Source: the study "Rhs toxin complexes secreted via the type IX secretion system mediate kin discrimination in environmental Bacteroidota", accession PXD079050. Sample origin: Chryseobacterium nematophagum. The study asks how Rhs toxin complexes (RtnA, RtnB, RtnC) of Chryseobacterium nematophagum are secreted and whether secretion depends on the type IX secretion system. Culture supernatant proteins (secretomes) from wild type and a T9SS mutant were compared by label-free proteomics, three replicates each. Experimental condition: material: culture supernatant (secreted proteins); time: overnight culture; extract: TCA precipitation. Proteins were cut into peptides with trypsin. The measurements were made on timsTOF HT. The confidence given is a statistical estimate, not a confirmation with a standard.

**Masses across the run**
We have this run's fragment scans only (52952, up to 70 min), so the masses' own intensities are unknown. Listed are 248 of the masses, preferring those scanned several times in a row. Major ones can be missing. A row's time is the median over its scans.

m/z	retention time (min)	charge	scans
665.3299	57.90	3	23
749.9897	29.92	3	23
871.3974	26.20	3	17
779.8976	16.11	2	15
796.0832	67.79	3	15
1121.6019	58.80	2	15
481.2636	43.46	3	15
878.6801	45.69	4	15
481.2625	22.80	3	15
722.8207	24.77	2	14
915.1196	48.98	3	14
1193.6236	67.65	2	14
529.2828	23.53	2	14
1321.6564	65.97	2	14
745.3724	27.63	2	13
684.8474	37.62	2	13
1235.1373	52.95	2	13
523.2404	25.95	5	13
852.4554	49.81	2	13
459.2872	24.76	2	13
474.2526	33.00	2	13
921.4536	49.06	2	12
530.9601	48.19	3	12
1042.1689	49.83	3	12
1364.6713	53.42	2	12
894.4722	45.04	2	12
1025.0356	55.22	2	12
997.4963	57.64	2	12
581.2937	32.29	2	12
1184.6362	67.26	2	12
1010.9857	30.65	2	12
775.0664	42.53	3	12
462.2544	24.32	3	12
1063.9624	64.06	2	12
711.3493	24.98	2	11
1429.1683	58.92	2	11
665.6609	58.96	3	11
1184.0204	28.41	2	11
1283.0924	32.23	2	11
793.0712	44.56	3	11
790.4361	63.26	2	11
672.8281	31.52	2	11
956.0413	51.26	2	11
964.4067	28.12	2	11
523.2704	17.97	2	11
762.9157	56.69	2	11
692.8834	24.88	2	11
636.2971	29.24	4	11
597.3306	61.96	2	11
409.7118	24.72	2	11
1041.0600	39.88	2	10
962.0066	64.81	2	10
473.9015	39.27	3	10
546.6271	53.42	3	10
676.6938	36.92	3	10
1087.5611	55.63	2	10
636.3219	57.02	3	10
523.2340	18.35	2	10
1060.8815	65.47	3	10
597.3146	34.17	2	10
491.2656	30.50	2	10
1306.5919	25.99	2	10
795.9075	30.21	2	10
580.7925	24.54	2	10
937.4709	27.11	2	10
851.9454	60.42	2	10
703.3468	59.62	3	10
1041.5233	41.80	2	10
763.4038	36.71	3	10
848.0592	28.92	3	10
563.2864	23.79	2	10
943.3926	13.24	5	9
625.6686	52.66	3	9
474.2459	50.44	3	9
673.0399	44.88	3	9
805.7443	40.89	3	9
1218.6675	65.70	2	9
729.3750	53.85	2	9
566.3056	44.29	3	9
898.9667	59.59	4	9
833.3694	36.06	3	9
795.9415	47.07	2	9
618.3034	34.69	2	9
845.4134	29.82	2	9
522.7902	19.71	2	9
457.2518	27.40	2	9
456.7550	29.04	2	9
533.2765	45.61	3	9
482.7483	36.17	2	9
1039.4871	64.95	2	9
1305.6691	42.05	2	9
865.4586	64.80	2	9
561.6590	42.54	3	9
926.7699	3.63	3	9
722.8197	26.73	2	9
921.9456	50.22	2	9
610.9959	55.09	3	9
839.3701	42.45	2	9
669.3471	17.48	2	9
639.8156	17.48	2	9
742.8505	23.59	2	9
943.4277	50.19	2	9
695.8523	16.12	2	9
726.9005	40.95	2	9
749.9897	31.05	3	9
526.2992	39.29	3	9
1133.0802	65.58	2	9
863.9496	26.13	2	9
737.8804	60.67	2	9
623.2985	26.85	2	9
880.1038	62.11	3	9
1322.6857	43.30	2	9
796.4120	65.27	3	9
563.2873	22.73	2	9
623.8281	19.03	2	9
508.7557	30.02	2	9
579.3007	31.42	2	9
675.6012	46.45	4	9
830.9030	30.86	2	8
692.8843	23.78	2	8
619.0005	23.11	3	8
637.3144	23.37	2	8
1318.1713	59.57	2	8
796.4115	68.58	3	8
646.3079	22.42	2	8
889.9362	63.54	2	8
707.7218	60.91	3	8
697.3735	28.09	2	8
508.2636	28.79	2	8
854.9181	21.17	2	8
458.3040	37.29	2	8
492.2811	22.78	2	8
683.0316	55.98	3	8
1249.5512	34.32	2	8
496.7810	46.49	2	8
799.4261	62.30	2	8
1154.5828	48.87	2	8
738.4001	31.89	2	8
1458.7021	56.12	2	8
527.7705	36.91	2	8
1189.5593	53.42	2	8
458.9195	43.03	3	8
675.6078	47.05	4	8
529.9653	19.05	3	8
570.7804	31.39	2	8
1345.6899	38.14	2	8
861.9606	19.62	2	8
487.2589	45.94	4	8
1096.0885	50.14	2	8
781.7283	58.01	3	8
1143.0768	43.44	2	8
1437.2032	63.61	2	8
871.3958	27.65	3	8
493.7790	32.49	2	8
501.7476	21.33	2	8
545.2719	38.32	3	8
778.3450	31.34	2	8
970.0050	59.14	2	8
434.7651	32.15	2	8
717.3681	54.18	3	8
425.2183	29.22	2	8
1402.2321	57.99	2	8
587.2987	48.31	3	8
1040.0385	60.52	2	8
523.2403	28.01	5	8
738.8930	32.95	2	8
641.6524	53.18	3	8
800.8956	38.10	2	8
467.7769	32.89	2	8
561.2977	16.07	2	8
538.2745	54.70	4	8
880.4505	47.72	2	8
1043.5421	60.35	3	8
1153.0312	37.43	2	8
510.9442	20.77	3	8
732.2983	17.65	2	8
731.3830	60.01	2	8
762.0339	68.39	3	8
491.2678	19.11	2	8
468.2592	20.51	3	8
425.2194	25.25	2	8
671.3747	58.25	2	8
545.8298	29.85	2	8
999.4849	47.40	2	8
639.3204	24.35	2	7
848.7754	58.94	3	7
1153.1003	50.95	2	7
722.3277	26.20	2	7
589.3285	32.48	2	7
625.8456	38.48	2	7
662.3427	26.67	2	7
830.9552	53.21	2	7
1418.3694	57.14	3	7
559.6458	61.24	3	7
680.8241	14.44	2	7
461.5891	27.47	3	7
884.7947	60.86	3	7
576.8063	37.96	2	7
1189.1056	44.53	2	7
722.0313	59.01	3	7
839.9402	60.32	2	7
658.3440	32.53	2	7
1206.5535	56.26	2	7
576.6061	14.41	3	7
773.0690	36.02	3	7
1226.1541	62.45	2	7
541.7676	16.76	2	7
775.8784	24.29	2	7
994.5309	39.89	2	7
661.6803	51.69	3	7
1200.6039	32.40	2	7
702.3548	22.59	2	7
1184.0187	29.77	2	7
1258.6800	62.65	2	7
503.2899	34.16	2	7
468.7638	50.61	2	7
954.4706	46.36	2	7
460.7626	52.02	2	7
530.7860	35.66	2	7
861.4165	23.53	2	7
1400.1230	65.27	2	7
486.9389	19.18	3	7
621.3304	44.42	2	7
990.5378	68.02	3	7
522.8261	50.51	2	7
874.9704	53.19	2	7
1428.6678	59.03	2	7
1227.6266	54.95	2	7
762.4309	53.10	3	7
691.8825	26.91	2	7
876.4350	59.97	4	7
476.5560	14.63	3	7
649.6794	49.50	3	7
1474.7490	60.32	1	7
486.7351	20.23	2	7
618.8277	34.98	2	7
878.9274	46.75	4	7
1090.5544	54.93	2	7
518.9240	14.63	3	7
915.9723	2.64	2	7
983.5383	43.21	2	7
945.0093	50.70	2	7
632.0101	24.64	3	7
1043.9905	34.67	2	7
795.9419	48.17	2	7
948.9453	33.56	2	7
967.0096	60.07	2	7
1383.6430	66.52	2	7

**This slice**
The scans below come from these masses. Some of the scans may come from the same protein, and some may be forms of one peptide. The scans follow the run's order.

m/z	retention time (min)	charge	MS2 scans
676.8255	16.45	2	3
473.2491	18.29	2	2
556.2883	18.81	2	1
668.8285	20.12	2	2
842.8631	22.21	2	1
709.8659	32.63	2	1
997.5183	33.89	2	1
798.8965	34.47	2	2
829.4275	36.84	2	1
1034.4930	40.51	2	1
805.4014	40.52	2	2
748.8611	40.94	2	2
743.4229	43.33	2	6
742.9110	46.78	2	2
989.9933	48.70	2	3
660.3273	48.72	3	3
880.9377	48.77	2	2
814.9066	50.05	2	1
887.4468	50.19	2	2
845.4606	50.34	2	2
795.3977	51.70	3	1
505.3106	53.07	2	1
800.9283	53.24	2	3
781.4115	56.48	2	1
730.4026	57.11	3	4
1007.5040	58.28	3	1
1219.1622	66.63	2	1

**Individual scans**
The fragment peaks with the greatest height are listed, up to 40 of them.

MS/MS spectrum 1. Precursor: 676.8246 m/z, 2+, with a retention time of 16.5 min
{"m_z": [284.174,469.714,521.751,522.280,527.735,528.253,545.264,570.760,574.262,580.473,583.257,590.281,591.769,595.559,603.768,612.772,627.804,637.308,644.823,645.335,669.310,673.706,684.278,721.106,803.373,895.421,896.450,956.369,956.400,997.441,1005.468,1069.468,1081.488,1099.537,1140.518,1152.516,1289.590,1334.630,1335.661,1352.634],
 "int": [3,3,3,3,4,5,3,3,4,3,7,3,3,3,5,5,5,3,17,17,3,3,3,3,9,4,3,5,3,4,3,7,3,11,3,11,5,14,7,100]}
Rank 1: GLQGGHSGM[Oxidation]DIHK, 99%
Fragment assignments: 284.174 (y2), 527.735 (y10++), 583.257 (y11-NH3++), 591.769 (y11++), 603.768 (b12++), 637.308 (b7), 644.823 (precursor-CH4SO++), 803.373 (y7), 956.400 (b10), 997.441 (y9), 1005.468 (b11-CH4SO), 1069.468 (b11), 1352.634 (precursor)

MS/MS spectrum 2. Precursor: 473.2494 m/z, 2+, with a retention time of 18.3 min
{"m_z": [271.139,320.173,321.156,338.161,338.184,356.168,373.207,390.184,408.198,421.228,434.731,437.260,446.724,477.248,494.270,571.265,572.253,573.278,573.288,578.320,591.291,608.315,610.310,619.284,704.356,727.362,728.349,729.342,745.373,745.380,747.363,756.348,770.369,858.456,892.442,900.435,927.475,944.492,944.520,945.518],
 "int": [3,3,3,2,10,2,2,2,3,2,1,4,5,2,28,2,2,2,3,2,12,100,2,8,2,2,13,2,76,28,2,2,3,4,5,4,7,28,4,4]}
Rank 1: SLHNGVYR, 99%
Fragment assignments: 271.139 (internal NGV), 320.173 (b3-H2O), 321.156 (y2-NH3), 338.184 (b3), 408.198 (internal HNGV), 477.248 (y4-NH3), 494.270 (y4), 591.291 (b6-NH3), 608.315 (b6), 728.349 (y6-NH3), 745.373 (y6), 858.456 (y7)

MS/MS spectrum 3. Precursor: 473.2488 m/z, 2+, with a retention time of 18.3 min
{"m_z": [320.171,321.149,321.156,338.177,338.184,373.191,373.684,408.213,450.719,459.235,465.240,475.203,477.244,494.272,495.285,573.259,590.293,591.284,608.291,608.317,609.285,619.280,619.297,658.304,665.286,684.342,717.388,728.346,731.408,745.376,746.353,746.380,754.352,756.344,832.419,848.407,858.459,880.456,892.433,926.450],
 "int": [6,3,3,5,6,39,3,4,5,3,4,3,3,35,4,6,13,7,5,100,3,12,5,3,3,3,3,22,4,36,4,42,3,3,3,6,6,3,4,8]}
Same precursor as scan 2 and at about the same time. Recurring here: that scan's b3, b6, y4, y6 and y7.
Rank 1: SLHNGVYR, 99%
Fragment assignments: 320.171 (b3-H2O), 321.156 (y2-NH3), 338.184 (b3), 373.191 (y6++), 477.244 (y4-NH3), 494.272 (y4), 591.284 (b6-NH3), 608.317 (b6), 728.346 (y6-NH3), 745.376 (y6), 754.352 (b7-NH3), 858.459 (y7)

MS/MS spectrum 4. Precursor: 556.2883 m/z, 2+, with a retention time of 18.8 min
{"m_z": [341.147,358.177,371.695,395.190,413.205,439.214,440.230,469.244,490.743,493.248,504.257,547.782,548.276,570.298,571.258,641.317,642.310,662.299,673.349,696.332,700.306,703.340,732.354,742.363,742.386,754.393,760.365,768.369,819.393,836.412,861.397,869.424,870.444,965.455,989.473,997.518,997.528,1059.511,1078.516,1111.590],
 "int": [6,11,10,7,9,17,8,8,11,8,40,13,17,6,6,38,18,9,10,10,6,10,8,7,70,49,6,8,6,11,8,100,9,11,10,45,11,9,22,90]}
Rank 1: NKDITTYEK, 99%
Fragment assignments: 341.147 (b3-NH3), 358.177 (b3), 439.214 (y3), 490.743 (y8-NH3++), 641.317 (y5), 673.349 (b6), 754.393 (y6), 819.393 (b7-NH3), 836.412 (b7), 869.424 (y7), 965.455 (b8), 997.518 (y8)

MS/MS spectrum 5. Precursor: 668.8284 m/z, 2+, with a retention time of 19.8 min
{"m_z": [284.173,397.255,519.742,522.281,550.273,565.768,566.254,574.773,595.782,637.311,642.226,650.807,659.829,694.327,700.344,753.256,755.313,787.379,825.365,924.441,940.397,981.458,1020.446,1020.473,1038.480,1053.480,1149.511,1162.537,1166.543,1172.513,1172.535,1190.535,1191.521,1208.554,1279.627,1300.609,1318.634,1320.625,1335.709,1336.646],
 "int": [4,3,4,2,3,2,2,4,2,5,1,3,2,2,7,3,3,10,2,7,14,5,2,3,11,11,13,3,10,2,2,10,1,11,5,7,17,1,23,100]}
Compared with scan 1, the neutral mass is about 15.99 Da lighter. The peaks in common include that scan's b7 and y2. Moved by the same mass, divided by the ion's charge: that scan's b10 to 940.397, b11 to 1053.480, b12++ to 595.782, y7 to 787.379, y9 to 981.458.
Rank 1: GLQGGHSGMDIHK, 99%
Fragment assignments: 284.173 (y2), 397.255 (y3), 519.742 (y10++), 522.281 (a6), 550.273 (b6), 574.773 (y11-H2O++), 595.782 (b12++), 637.311 (b7), 659.829 (precursor-H2O++), 694.327 (b8), 700.344 (y6), 787.379 (y7), 825.365 (b9), 924.441 (y8), 940.397 (b10), 981.458 (y9), 1020.473 (y10-H2O), 1038.480 (y10), 1053.480 (b11), 1149.511 (y11-NH3), 1162.537 (a12), 1166.543 (y11), 1172.535 (b12-H2O), 1190.535 (b12), 1279.627 (y12), 1336.646 (precursor)

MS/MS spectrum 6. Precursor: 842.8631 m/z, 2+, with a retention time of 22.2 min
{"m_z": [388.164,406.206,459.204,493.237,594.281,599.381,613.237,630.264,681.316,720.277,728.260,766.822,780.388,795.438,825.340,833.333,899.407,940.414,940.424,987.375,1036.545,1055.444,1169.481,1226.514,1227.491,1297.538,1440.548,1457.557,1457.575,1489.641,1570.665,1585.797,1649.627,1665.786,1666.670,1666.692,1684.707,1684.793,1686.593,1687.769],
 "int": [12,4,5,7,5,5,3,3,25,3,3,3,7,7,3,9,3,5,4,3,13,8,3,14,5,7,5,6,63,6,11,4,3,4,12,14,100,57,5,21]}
Rank 1: NLC[Carbamidomethyl]AGNDC[Carbamidomethyl]VSTSGSSR, 99%
Fragment assignments: 388.164 (b3), 406.206 (y4), 459.204 (b4), 493.237 (y5), 594.281 (y6), 613.237 (b6-NH3), 630.264 (b6), 681.316 (y7), 720.277 (y14-H2O++), 728.260 (b7-NH3), 780.388 (y8), 940.414 (y9), 987.375 (b9-NH3), 1055.444 (y10), 1169.481 (y11), 1226.514 (y12), 1297.538 (y13), 1440.548 (y14-NH3), 1457.575 (y14), 1570.665 (y15), 1684.707 (precursor)

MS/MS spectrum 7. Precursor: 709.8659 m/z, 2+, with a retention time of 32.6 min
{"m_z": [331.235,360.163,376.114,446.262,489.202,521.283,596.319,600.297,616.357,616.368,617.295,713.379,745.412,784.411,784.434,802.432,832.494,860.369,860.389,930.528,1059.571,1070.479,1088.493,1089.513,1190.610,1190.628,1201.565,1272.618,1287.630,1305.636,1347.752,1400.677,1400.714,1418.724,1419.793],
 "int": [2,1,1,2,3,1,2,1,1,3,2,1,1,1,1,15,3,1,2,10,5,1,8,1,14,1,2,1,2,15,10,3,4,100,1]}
Rank 1: IDMEKGEGLDLAK, 99%
Fragment assignments: 331.235 (y3), 360.163 (b3), 446.262 (y4), 489.202 (b4), 521.283 (y10-H2O++), 616.368 (y6), 617.295 (b5), 745.412 (y7), 802.432 (y8), 860.389 (b8), 930.528 (y9), 1059.571 (y10), 1070.479 (b10-H2O), 1088.493 (b10), 1190.610 (y11), 1272.618 (b12), 1287.630 (y12-H2O), 1305.636 (y12), 1418.724 (precursor)

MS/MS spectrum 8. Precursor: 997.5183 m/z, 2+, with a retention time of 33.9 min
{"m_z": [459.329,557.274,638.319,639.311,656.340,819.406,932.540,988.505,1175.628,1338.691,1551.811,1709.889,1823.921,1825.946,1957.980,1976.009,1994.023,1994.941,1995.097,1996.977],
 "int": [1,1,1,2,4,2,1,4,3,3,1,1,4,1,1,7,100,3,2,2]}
Rank 1: GINGTNVYGEGGLTSDIAKK, 90%
Fragment assignments: 459.329 (y4), 557.274 (b6), 638.319 (b7-H2O), 639.311 (b7-NH3), 656.340 (b7), 819.406 (b8), 932.540 (y9), 988.505 (precursor-H2O++), 1175.628 (y12), 1338.691 (y13), 1551.811 (y15), 1709.889 (y17), 1823.921 (y18), 1994.023 (precursor)

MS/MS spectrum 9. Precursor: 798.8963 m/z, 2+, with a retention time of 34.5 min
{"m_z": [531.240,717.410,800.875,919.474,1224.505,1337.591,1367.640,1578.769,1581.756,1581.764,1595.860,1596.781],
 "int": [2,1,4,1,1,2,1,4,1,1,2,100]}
Rank 1: KTGEDFSDTENLLK, 90%
Fragment assignments: 531.240 (b5), 717.410 (y6), 919.474 (y8), 1224.505 (b11), 1337.591 (b12), 1367.640 (y12), 1596.781 (precursor)

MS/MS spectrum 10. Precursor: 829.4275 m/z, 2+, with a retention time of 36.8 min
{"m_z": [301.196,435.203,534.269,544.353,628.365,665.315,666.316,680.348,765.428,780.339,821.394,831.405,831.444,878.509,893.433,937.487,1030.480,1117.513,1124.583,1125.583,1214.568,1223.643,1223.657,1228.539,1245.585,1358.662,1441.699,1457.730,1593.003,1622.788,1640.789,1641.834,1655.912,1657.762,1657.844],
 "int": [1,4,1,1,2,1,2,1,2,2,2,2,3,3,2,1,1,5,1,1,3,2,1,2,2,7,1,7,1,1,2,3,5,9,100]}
Rank 1: SIVLQSHLDMVC[Carbamidomethyl]QK, 99%
Fragment assignments: 435.203 (y3), 534.269 (y4), 628.365 (b6), 665.315 (y5), 765.428 (b7), 780.339 (y6), 878.509 (b8), 893.433 (y7), 1030.480 (y8), 1117.513 (y9), 1124.583 (b10), 1125.583 (b10 isotope), 1223.643 (b11), 1228.539 (y10-NH3), 1245.585 (y10), 1358.662 (y11), 1457.730 (y12), 1657.844 (precursor)

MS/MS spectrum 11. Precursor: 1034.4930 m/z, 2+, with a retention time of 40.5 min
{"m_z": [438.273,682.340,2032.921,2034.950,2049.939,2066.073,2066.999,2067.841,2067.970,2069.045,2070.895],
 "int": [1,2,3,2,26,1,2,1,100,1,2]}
Rank 1: QNSELNNMQDLVEDYKK, 60%
Fragment assignments: 438.273 (y3), 682.340 (y5), 2067.970 (precursor)

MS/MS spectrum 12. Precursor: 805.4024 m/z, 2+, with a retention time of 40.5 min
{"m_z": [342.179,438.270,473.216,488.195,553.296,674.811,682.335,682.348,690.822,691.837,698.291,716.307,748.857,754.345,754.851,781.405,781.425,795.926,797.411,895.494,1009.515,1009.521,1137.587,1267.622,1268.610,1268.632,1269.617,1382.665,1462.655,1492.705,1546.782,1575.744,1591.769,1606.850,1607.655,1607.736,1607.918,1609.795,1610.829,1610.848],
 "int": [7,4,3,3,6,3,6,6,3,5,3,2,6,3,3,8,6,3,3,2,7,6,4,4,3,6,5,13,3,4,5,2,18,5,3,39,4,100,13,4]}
Rank 1: LNNMQDLVEDYKK, 99%
Fragment assignments: 342.179 (b3), 438.270 (y3), 473.216 (b4), 488.195 (internal NNMQ), 553.296 (y4), 682.335 (y5), 691.837 (y11++), 698.291 (b6-H2O), 716.307 (b6), 748.857 (y12++), 781.405 (y6), 1009.521 (y8), 1137.587 (y9), 1268.610 (y10), 1269.617 (y10 isotope), 1382.665 (y11), 1609.795 (precursor)

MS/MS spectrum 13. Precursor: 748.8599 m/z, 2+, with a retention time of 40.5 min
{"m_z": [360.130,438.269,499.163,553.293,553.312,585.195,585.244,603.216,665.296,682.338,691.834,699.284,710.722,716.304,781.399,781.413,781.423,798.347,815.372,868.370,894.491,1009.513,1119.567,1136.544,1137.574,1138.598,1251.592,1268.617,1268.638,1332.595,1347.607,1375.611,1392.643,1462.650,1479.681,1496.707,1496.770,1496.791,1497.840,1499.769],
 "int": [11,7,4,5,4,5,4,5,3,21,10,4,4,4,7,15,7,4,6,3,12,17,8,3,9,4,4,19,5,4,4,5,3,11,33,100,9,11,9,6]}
Against scan 12, this peptide measures about 113.08 Da lighter. The peaks in common include scan 12's y3, y4, y5, y6, y8, y9, y10 and y11++. Moved by the same mass: that scan's b4 to 360.130 (b3 here), b6 to 603.216 (b5 here).
Rank 1: NNMQDLVEDYKK, 99%
Fragment assignments: 360.130 (b3), 438.269 (y3), 553.293 (y4), 603.216 (b5), 682.338 (y5), 691.834 (y11++), 699.284 (b6-NH3), 716.304 (b6), 781.413 (y6), 798.347 (b7-NH3), 815.372 (b7), 894.491 (y7), 1009.513 (y8), 1119.567 (y9-H2O), 1137.574 (y9), 1251.592 (y10-NH3), 1268.617 (y10), 1332.595 (b11-H2O), 1496.707 (precursor)

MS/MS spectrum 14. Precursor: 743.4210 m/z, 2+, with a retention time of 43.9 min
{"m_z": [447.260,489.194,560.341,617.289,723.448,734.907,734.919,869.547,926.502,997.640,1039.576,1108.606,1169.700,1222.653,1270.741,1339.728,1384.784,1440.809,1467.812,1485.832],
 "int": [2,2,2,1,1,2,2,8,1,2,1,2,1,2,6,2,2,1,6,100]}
Rank 1: TVQRLQAEISNVK, 90%
Fragment assignments: 447.260 (y4), 560.341 (y5), 734.907 (precursor-NH3++), 926.502 (b8), 1039.576 (b9), 1108.606 (b10-H2O), 1222.653 (b11-H2O), 1339.728 (b12), 1384.784 (y12), 1485.832 (precursor)

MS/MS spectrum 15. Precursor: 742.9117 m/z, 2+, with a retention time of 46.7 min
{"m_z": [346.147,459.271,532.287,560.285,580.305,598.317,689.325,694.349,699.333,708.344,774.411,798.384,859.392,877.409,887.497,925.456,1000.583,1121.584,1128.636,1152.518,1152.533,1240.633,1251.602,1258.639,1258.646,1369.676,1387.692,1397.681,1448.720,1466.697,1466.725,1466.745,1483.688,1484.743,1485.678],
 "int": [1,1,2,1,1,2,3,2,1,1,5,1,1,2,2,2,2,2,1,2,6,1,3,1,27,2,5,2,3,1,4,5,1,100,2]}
Rank 1: ENIQLISIDGGGLR, 90%
Fragment assignments: 459.271 (y5), 580.305 (b5-H2O), 598.317 (b5), 774.411 (y8), 887.497 (y9), 1000.583 (y10), 1128.636 (y11)

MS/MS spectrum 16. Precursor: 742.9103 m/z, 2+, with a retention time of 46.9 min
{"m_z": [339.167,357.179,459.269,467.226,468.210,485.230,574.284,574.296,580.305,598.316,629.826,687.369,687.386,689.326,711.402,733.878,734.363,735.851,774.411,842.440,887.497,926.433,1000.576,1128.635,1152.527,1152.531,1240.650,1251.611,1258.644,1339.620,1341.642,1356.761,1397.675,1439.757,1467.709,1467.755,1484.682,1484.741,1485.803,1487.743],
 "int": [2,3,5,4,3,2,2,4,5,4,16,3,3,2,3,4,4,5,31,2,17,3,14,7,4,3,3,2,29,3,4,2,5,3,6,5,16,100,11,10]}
Same precursor as scan 15 and at about the same time. Recurring here: scan 15's b5, y5, y8, y9, y10 and y11.
Rank 1: ENIQLISIDGGGLR, 99%
Fragment assignments: 339.167 (b3-H2O), 357.179 (b3), 459.269 (y5), 467.226 (b4-H2O), 468.210 (b4-NH3), 485.230 (b4), 574.296 (y6), 580.305 (b5-H2O), 598.316 (b5), 687.386 (y7), 711.402 (b6), 774.411 (y8), 887.497 (y9), 1000.576 (y10), 1128.635 (y11)

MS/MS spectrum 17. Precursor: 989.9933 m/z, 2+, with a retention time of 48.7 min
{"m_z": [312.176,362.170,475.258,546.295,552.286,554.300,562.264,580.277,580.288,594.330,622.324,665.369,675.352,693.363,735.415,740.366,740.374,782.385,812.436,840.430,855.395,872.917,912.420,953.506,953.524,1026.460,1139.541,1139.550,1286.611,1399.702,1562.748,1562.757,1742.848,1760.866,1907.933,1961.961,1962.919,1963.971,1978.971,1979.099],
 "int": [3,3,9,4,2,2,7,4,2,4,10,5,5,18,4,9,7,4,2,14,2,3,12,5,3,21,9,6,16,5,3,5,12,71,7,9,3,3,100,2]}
Rank 1: AFPTYLFINGDGEEIHR, 99%
Fragment assignments: 312.176 (y2), 362.170 (internal PTY), 475.258 (internal PTYL), 554.300 (y4), 562.264 (b5-H2O), 580.277 (b5), 622.324 (internal PTYLF), 665.369 (a6), 675.352 (b6-H2O), 693.363 (b6), 740.366 (y6), 812.436 (a7), 840.430 (b7), 855.395 (y7), 912.420 (y8), 953.506 (b8), 1026.460 (y9), 1139.541 (y10), 1286.611 (y11), 1399.702 (y12), 1562.757 (y13), 1742.848 (y15-H2O), 1760.866 (y15), 1907.933 (y16), 1978.971 (precursor)

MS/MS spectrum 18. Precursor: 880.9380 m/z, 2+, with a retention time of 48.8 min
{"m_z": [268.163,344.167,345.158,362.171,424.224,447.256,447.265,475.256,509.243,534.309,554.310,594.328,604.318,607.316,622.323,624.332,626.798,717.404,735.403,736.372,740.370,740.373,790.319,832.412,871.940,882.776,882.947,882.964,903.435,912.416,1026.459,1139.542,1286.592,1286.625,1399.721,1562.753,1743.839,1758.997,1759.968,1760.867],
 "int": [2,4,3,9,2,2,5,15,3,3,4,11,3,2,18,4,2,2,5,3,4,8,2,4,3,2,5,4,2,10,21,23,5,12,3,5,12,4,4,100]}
Compared with scan 17, the neutral mass is about 218.11 Da lighter. Shared peaks include that scan's y4, y6, y8, y9, y10, y11 and y13. Shifted by that mass: scan 17's b5 to 362.171 (b3 here), b6 to 475.256 (b4 here), b7 to 622.323 (b5 here), b8 to 735.403 (b6 here).
Rank 1: PTYLFINGDGEEIHR, 99%
Fragment assignments: 362.171 (b3), 424.224 (internal YLF), 475.256 (b4), 554.310 (y4), 594.328 (a5), 604.318 (b5-H2O), 622.323 (b5), 717.404 (b6-H2O), 735.403 (b6), 740.370 (y6), 832.412 (y14++), 912.416 (y8), 1026.459 (y9), 1139.542 (y10), 1286.625 (y11), 1562.753 (y13), 1760.867 (precursor)

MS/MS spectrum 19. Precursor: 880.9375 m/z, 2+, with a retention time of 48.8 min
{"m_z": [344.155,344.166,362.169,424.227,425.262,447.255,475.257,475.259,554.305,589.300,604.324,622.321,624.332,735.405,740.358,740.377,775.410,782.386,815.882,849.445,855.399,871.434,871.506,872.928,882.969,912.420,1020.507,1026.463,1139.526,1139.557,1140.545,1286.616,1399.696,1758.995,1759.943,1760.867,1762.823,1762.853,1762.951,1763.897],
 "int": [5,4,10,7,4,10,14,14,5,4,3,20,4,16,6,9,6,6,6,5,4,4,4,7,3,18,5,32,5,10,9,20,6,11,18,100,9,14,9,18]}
The same precursor as scan 18 and at about the same time. The peaks in common include scan 18's b5, b6, y4, y6, y8, y9, y10 and y11.
Rank 1: PTYLFINGDGEEIHR, 99%
Fragment assignments: 344.155 (b3-H2O), 362.169 (b3), 424.227 (internal YLF), 425.262 (y3), 475.257 (b4), 554.305 (y4), 604.324 (b5-H2O), 622.321 (b5), 735.405 (b6), 740.377 (y6), 849.445 (b7), 855.399 (y7), 912.420 (y8), 1026.463 (y9), 1139.557 (y10), 1286.616 (y11), 1399.696 (y12), 1760.867 (precursor)

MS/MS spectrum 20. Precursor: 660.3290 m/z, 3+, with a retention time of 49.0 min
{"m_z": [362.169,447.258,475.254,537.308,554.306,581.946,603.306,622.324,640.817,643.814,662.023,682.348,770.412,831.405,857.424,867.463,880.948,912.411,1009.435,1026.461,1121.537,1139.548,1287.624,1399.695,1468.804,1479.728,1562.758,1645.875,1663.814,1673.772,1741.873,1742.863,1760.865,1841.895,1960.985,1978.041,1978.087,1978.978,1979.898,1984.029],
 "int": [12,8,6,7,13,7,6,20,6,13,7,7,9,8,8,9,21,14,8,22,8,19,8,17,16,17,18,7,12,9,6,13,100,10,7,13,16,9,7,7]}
Same neutral mass as scan 17, at another charge and at about the same time. Shared peaks include that scan's y4, y8, y9, y10, y12, y13 and y15.
Rank 1: AFPTYLFINGDGEEIHR, 99%
Fragment assignments: 362.169 (y6-NH3++), 475.254 (internal PTYL), 537.308 (internal YLFI), 554.306 (y4), 622.324 (internal PTYLF), 643.814 (y11++), 880.948 (y15++), 912.411 (y8), 1009.435 (y9-NH3), 1026.461 (y9), 1121.537 (y10-H2O), 1139.548 (y10), 1399.695 (y12), 1562.758 (y13), 1663.814 (y14), 1742.863 (y15-H2O), 1760.865 (y15), 1978.978 (precursor)

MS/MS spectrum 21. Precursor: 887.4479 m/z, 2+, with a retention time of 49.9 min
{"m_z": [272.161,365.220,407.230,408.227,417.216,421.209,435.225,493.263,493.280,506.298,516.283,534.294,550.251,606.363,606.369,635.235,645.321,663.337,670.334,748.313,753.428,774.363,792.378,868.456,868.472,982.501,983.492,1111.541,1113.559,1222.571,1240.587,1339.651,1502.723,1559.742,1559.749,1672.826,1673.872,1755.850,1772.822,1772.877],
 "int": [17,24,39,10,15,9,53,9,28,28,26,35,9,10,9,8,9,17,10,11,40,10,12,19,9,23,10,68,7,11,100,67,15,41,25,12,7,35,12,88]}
Rank 1: TLGYVEENDFIQFAK, 99%
Fragment assignments: 272.161 (b3), 365.220 (y3), 407.230 (a4), 417.216 (b4-H2O), 435.225 (b4), 493.280 (y4), 506.298 (a5), 516.283 (b5-H2O), 534.294 (b5), 606.363 (y5), 645.321 (b6-H2O), 663.337 (b6), 670.334 (y11++), 753.428 (y6), 774.363 (b7-H2O), 792.378 (b7), 868.456 (y7), 982.501 (y8), 1111.541 (y9), 1222.571 (y10-H2O), 1240.587 (y10), 1339.651 (y11), 1502.723 (y12), 1559.742 (y13), 1672.826 (y14)

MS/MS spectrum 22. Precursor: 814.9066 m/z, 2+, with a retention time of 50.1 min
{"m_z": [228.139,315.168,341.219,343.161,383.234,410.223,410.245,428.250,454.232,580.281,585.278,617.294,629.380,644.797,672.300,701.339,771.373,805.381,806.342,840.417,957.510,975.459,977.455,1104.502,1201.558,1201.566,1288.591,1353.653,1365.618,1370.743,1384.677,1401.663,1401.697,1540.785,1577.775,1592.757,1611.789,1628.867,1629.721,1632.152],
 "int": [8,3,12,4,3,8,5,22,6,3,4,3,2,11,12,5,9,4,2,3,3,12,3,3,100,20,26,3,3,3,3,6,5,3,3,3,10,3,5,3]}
Rank 1: INISPEGFVSMYGSK, 99%
Fragment assignments: 228.139 (b2), 315.168 (internal NIS), 341.219 (b3), 410.245 (b4-H2O), 428.250 (b4), 454.232 (y4), 585.278 (y5), 617.294 (internal PEGFVS), 644.797 (y12++), 672.300 (y6), 701.339 (y13++), 771.373 (y7), 840.417 (b8-H2O), 957.510 (b9), 975.459 (y9), 1104.502 (y10), 1201.558 (y11), 1288.591 (y12), 1401.663 (y13)

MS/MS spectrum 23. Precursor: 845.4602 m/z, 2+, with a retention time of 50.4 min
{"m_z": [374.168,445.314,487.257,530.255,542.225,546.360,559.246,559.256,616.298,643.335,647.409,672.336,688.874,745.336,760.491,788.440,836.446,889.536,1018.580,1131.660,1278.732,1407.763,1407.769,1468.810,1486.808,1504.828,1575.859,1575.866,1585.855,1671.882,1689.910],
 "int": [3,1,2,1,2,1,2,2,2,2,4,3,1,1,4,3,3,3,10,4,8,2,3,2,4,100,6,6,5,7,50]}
Rank 1: NAPEFIEEITTGLKK, 99%
Fragment assignments: 445.314 (y4), 487.257 (internal PEFI), 542.225 (b5-NH3), 546.360 (y5), 559.246 (b5), 616.298 (internal PEFIE), 647.409 (y6), 672.336 (b6), 745.336 (internal PEFIEE), 760.491 (y7), 788.440 (y14++), 836.446 (precursor-H2O++), 889.536 (y8), 1018.580 (y9), 1131.660 (y10), 1278.732 (y11), 1407.769 (y12), 1486.808 (y13-H2O), 1504.828 (y13), 1575.866 (y14), 1689.910 (precursor)

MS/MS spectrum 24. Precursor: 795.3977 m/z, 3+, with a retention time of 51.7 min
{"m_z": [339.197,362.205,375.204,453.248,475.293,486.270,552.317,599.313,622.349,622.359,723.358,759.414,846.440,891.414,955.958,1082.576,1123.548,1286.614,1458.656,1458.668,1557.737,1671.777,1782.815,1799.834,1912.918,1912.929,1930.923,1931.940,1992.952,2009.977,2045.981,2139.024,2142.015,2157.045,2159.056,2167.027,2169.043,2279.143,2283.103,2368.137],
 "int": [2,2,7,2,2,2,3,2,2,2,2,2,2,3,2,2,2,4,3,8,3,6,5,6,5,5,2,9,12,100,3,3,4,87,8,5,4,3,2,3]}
Rank 1: NIFPLQNVGDYYNSHFINTK, 99%
Fragment assignments: 362.205 (y3), 375.204 (b3), 453.248 (internal PLQN), 475.293 (y4), 486.270 (internal FPLQ), 552.317 (internal PLQNV), 622.359 (y5), 759.414 (y6), 846.440 (y7), 891.414 (y15-H2O++), 1123.548 (y9), 1286.614 (y10), 1458.668 (y12), 1557.737 (y13), 1671.777 (y14), 1782.815 (y15-NH3), 1799.834 (y15), 1912.918 (y16), 1992.952 (y17-NH3), 2009.977 (y17), 2139.024 (y18-H2O), 2157.045 (y18)

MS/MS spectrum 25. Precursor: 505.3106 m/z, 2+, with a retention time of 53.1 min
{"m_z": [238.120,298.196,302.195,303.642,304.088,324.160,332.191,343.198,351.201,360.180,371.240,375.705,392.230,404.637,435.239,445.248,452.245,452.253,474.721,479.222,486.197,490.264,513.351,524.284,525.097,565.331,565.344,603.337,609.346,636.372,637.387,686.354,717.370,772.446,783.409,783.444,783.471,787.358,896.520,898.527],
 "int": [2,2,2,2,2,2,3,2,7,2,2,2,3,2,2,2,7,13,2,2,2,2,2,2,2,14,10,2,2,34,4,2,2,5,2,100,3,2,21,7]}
Rank 1: ILFAITGFK, 99%
Fragment assignments: 343.198 (internal AITG), 351.201 (y3), 392.230 (y7++), 452.253 (y4), 565.331 (y5), 636.372 (y6), 783.444 (y7), 896.520 (y8)

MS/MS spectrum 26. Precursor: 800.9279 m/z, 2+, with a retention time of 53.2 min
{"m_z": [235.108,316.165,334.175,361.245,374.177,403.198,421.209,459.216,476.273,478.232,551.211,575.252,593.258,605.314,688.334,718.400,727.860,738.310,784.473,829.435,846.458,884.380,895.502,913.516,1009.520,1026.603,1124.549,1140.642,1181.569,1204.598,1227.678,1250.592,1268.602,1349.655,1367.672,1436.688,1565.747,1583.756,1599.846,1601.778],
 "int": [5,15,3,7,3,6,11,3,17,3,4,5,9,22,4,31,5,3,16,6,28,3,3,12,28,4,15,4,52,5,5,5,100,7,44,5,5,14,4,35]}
Rank 1: MELSNIEPQIIWK, 90%
Fragment assignments: 316.165 (y2-NH3), 374.177 (b3), 575.252 (b5), 688.334 (b6), 784.473 (y6), 895.502 (y7-H2O), 913.516 (y7), 1026.603 (y8), 1140.642 (y9), 1227.678 (y10)

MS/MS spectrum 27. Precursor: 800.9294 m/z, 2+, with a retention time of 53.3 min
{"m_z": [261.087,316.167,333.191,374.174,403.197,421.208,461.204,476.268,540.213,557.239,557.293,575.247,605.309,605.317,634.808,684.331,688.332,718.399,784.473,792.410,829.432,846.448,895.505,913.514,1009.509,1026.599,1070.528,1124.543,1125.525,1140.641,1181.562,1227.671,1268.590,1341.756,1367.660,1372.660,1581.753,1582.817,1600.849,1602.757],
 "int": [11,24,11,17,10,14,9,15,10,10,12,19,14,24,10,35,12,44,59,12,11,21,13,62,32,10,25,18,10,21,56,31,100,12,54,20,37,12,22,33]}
Same precursor as scan 26 and at about the same time. The peaks in common include scan 26's b3, b5, b6, y6, y7, y8, y9 and y10.
Rank 1: MELSNIEPQIIWK, 99%
Fragment assignments: 261.087 (b2), 316.167 (y2-NH3), 333.191 (y2), 374.174 (b3), 461.204 (b4), 557.239 (b5-H2O), 575.247 (b5), 688.332 (b6), 784.473 (y6), 792.410 (precursor-NH3++), 895.505 (y7-H2O), 913.514 (y7), 1026.599 (y8), 1140.641 (y9), 1227.671 (y10)

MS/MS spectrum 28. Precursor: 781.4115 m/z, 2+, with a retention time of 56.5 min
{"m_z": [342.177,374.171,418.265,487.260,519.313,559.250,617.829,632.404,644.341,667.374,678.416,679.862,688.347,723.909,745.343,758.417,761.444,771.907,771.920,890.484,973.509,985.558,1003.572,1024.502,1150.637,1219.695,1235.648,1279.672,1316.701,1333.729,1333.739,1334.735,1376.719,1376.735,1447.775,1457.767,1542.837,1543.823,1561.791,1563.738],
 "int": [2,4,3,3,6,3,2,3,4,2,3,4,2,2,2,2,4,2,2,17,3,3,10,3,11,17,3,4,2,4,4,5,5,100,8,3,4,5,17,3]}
Compared with scan 23, this peptide measures about 128.10 Da lighter. Shared peaks include scan 23's b5. Shifted by that mass: that scan's y5 to 418.265 (y4 here), y6 to 519.313 (y5 here), y7 to 632.404 (y6 here), y8 to 761.444 (y7 here), y9 to 890.484 (y8 here).
Rank 1: NAPEFIEEITTGLK, 99%
Fragment assignments: 374.171 (internal PEF), 418.265 (y4), 519.313 (y5), 559.250 (b5), 632.404 (y6), 679.862 (y12-H2O++), 745.343 (internal PEFIEE), 761.444 (y7), 890.484 (y8), 985.558 (y9-H2O), 1003.572 (y9), 1150.637 (y10), 1279.672 (y11), 1376.735 (y12), 1447.775 (y13)
Another precursor seems to contribute: NLNPETTLFIIASK (2+, m/z 780.94): 342.177 (b3), 678.416 (y6), 1219.695 (y11), 1333.739 (y12)

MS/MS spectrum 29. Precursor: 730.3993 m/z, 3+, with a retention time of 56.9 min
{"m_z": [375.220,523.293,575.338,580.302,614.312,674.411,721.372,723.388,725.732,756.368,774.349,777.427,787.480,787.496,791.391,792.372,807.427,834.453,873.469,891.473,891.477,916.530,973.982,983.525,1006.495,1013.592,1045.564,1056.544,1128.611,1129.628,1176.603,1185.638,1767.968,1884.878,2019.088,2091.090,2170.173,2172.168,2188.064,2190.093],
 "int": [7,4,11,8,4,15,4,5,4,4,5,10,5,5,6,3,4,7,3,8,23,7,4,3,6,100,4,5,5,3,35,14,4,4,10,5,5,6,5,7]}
Rank 1: VASKPFFNLGDPELVTVLDK, 99%
Fragment assignments: 375.220 (y3), 575.338 (y5), 580.302 (b11-NH3++), 674.411 (y6), 777.427 (b7), 787.496 (y7), 873.469 (b8-H2O), 891.473 (b8), 916.530 (y8), 1013.592 (y9), 1045.564 (y19++), 1128.611 (y10), 1176.603 (b11), 1185.638 (y11), 2019.088 (y18)

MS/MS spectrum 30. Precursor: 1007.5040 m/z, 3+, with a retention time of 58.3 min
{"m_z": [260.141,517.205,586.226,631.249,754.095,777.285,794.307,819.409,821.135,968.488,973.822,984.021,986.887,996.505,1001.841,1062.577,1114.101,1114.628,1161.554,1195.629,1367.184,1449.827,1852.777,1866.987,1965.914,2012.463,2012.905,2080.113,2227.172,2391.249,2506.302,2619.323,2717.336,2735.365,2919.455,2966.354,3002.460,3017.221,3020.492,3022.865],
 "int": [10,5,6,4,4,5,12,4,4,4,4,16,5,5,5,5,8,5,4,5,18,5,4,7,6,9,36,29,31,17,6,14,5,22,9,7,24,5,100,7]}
Rank 1: TWNDNYFITETQSFLSKEEADKILK, 90%
Fragment assignments: 260.141 (a2), 517.205 (b4), 631.249 (b5), 777.285 (b6-NH3), 794.307 (b6), 973.822 (y24+++), 984.021 (y17++), 1114.101 (y19++), 1195.629 (y20++), 1367.184 (y23++), 2080.113 (y18), 2227.172 (y19), 2619.323 (y22), 2919.455 (y24), 3020.492 (precursor)

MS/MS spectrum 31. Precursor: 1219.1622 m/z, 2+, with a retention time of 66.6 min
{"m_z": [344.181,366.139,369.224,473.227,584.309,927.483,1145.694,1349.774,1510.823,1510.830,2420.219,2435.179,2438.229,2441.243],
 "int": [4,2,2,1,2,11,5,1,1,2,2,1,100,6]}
Rank 1: DINIKNEVFTLTNQRAVFWK with an M+1 precursor, 25% or DINIKN[Deamidated]EVFTLTNQRAVFWK, 15% or DIN[Deamidated]IKNEVFTLTNQRAVFWK, 15%
Fragment assignments for the first candidate: 1510.823 (y12)

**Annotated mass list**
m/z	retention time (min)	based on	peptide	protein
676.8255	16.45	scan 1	GLQGGHSGM[Oxidation]DIHK	Cytosol non-specific dipeptidase (A0A3M7L834)
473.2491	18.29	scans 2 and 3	SLHNGVYR	Cytosol non-specific dipeptidase (A0A3M7L834)
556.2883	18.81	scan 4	NKDITTYEK	Thioredoxin family protein (A0A3M7LBY7)
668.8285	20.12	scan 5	GLQGGHSGMDIHK	Cytosol non-specific dipeptidase (A0A3M7L834)
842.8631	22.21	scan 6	NLC[Carbamidomethyl]AGNDC[Carbamidomethyl]VSTSGSSR	T9SS C-terminal target domain-containing protein (A0A3M7L7E8)
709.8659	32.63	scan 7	IDMEKGEGLDLAK	Thioredoxin family protein (A0A3M7LBY7)
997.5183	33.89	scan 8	GINGTNVYGEGGLTSDIAKK	TlpA family protein disulfide reductase (A0A3M7L803)
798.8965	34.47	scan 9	KTGEDFSDTENLLK	Thioredoxin family protein (A0A3M7LBY7)
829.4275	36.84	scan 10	SIVLQSHLDMVC[Carbamidomethyl]QK	Cytosol non-specific dipeptidase (A0A3M7L834)
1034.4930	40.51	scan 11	QNSELNNMQDLVEDYKK (uncertain)	KRT2 of Homo sapiens (or a close relative), a contaminant, if the peptide is right
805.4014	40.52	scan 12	LNNMQDLVEDYKK	KRT2 of Homo sapiens (or a close relative), a contaminant
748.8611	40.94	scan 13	NNMQDLVEDYKK	KRT2 of Homo sapiens (or a close relative), a contaminant
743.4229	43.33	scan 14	TVQRLQAEISNVK	-
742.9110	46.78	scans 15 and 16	ENIQLISIDGGGLR	Cytosol non-specific dipeptidase (A0A3M7L834)
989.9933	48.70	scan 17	AFPTYLFINGDGEEIHR	Thioredoxin family protein (A0A3M7LBY7)
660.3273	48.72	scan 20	AFPTYLFINGDGEEIHR	Thioredoxin family protein (A0A3M7LBY7)
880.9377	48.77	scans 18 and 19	PTYLFINGDGEEIHR	Thioredoxin family protein (A0A3M7LBY7)
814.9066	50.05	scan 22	INISPEGFVSMYGSK	T9SS C-terminal target domain-containing protein (A0A3M7L7E8)
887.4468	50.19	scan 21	TLGYVEENDFIQFAK	Thioredoxin family protein (A0A3M7LBY7)
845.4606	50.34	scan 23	NAPEFIEEITTGLKK	Cytosol non-specific dipeptidase (A0A3M7L834)
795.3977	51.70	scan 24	NIFPLQNVGDYYNSHFINTK	Thioredoxin family protein (A0A3M7LBY7)
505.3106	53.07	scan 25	ILFAITGFK	TlpA family protein disulfide reductase (A0A3M7L803)
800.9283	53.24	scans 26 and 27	MELSNIEPQIIWK	Cytosol non-specific dipeptidase (A0A3M7L834)
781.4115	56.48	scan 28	NAPEFIEEITTGLK	Cytosol non-specific dipeptidase (A0A3M7L834)
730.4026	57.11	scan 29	VASKPFFNLGDPELVTVLDK	TlpA family protein disulfide reductase (A0A3M7L803)
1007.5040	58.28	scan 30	TWNDNYFITETQSFLSKEEADKILK	Thioredoxin family protein (A0A3M7LBY7)
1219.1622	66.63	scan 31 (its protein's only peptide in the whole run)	DINIKNEVFTLTNQRAVFWK with an M+1 precursor (only a guess)	pdeM, if the peptide is right (rests on one peptide)

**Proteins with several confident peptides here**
- Scans 1, 2, 3, 5, 10, 15, 16, 23, 26, 27 and 28: 7 peptides of Cytosol non-specific dipeptidase (D1632_15225, A0A3M7L834). These scans cover residues 1-13, 69-82, 207-219, 239-252, 267-281 and 322-329 of its 481 residues.
- Scans 4, 7, 9, 17, 18, 19, 20, 21, 24 and 30: 8 peptides of Thioredoxin family protein (D1632_08000, A0A3M7LBY7). These scans cover residues 60-92, 98-129, 246-270, 280-288 and 371-384 of its 386 residues.
- Scans 6 and 22: 2 peptides of T9SS C-terminal target domain-containing protein (D1632_13800, A0A3M7L7E8). These scans cover residues 177-191 and 298-313 of its 432 residues.
- Scans 8, 25 and 29: 3 peptides of TlpA family protein disulfide reductase (D1632_17465, A0A3M7L803). These scans cover residues 322-330, 413-432 and 452-471 of its 510 residues.
- Scans 12 and 13: 2 peptides of Keratin, type II cytoskeletal 2 epidermal (KRT2, P35908, Homo sapiens), a common contaminant. These scans cover residues 254-266 of its 639 residues. Scan 11 may belong here too.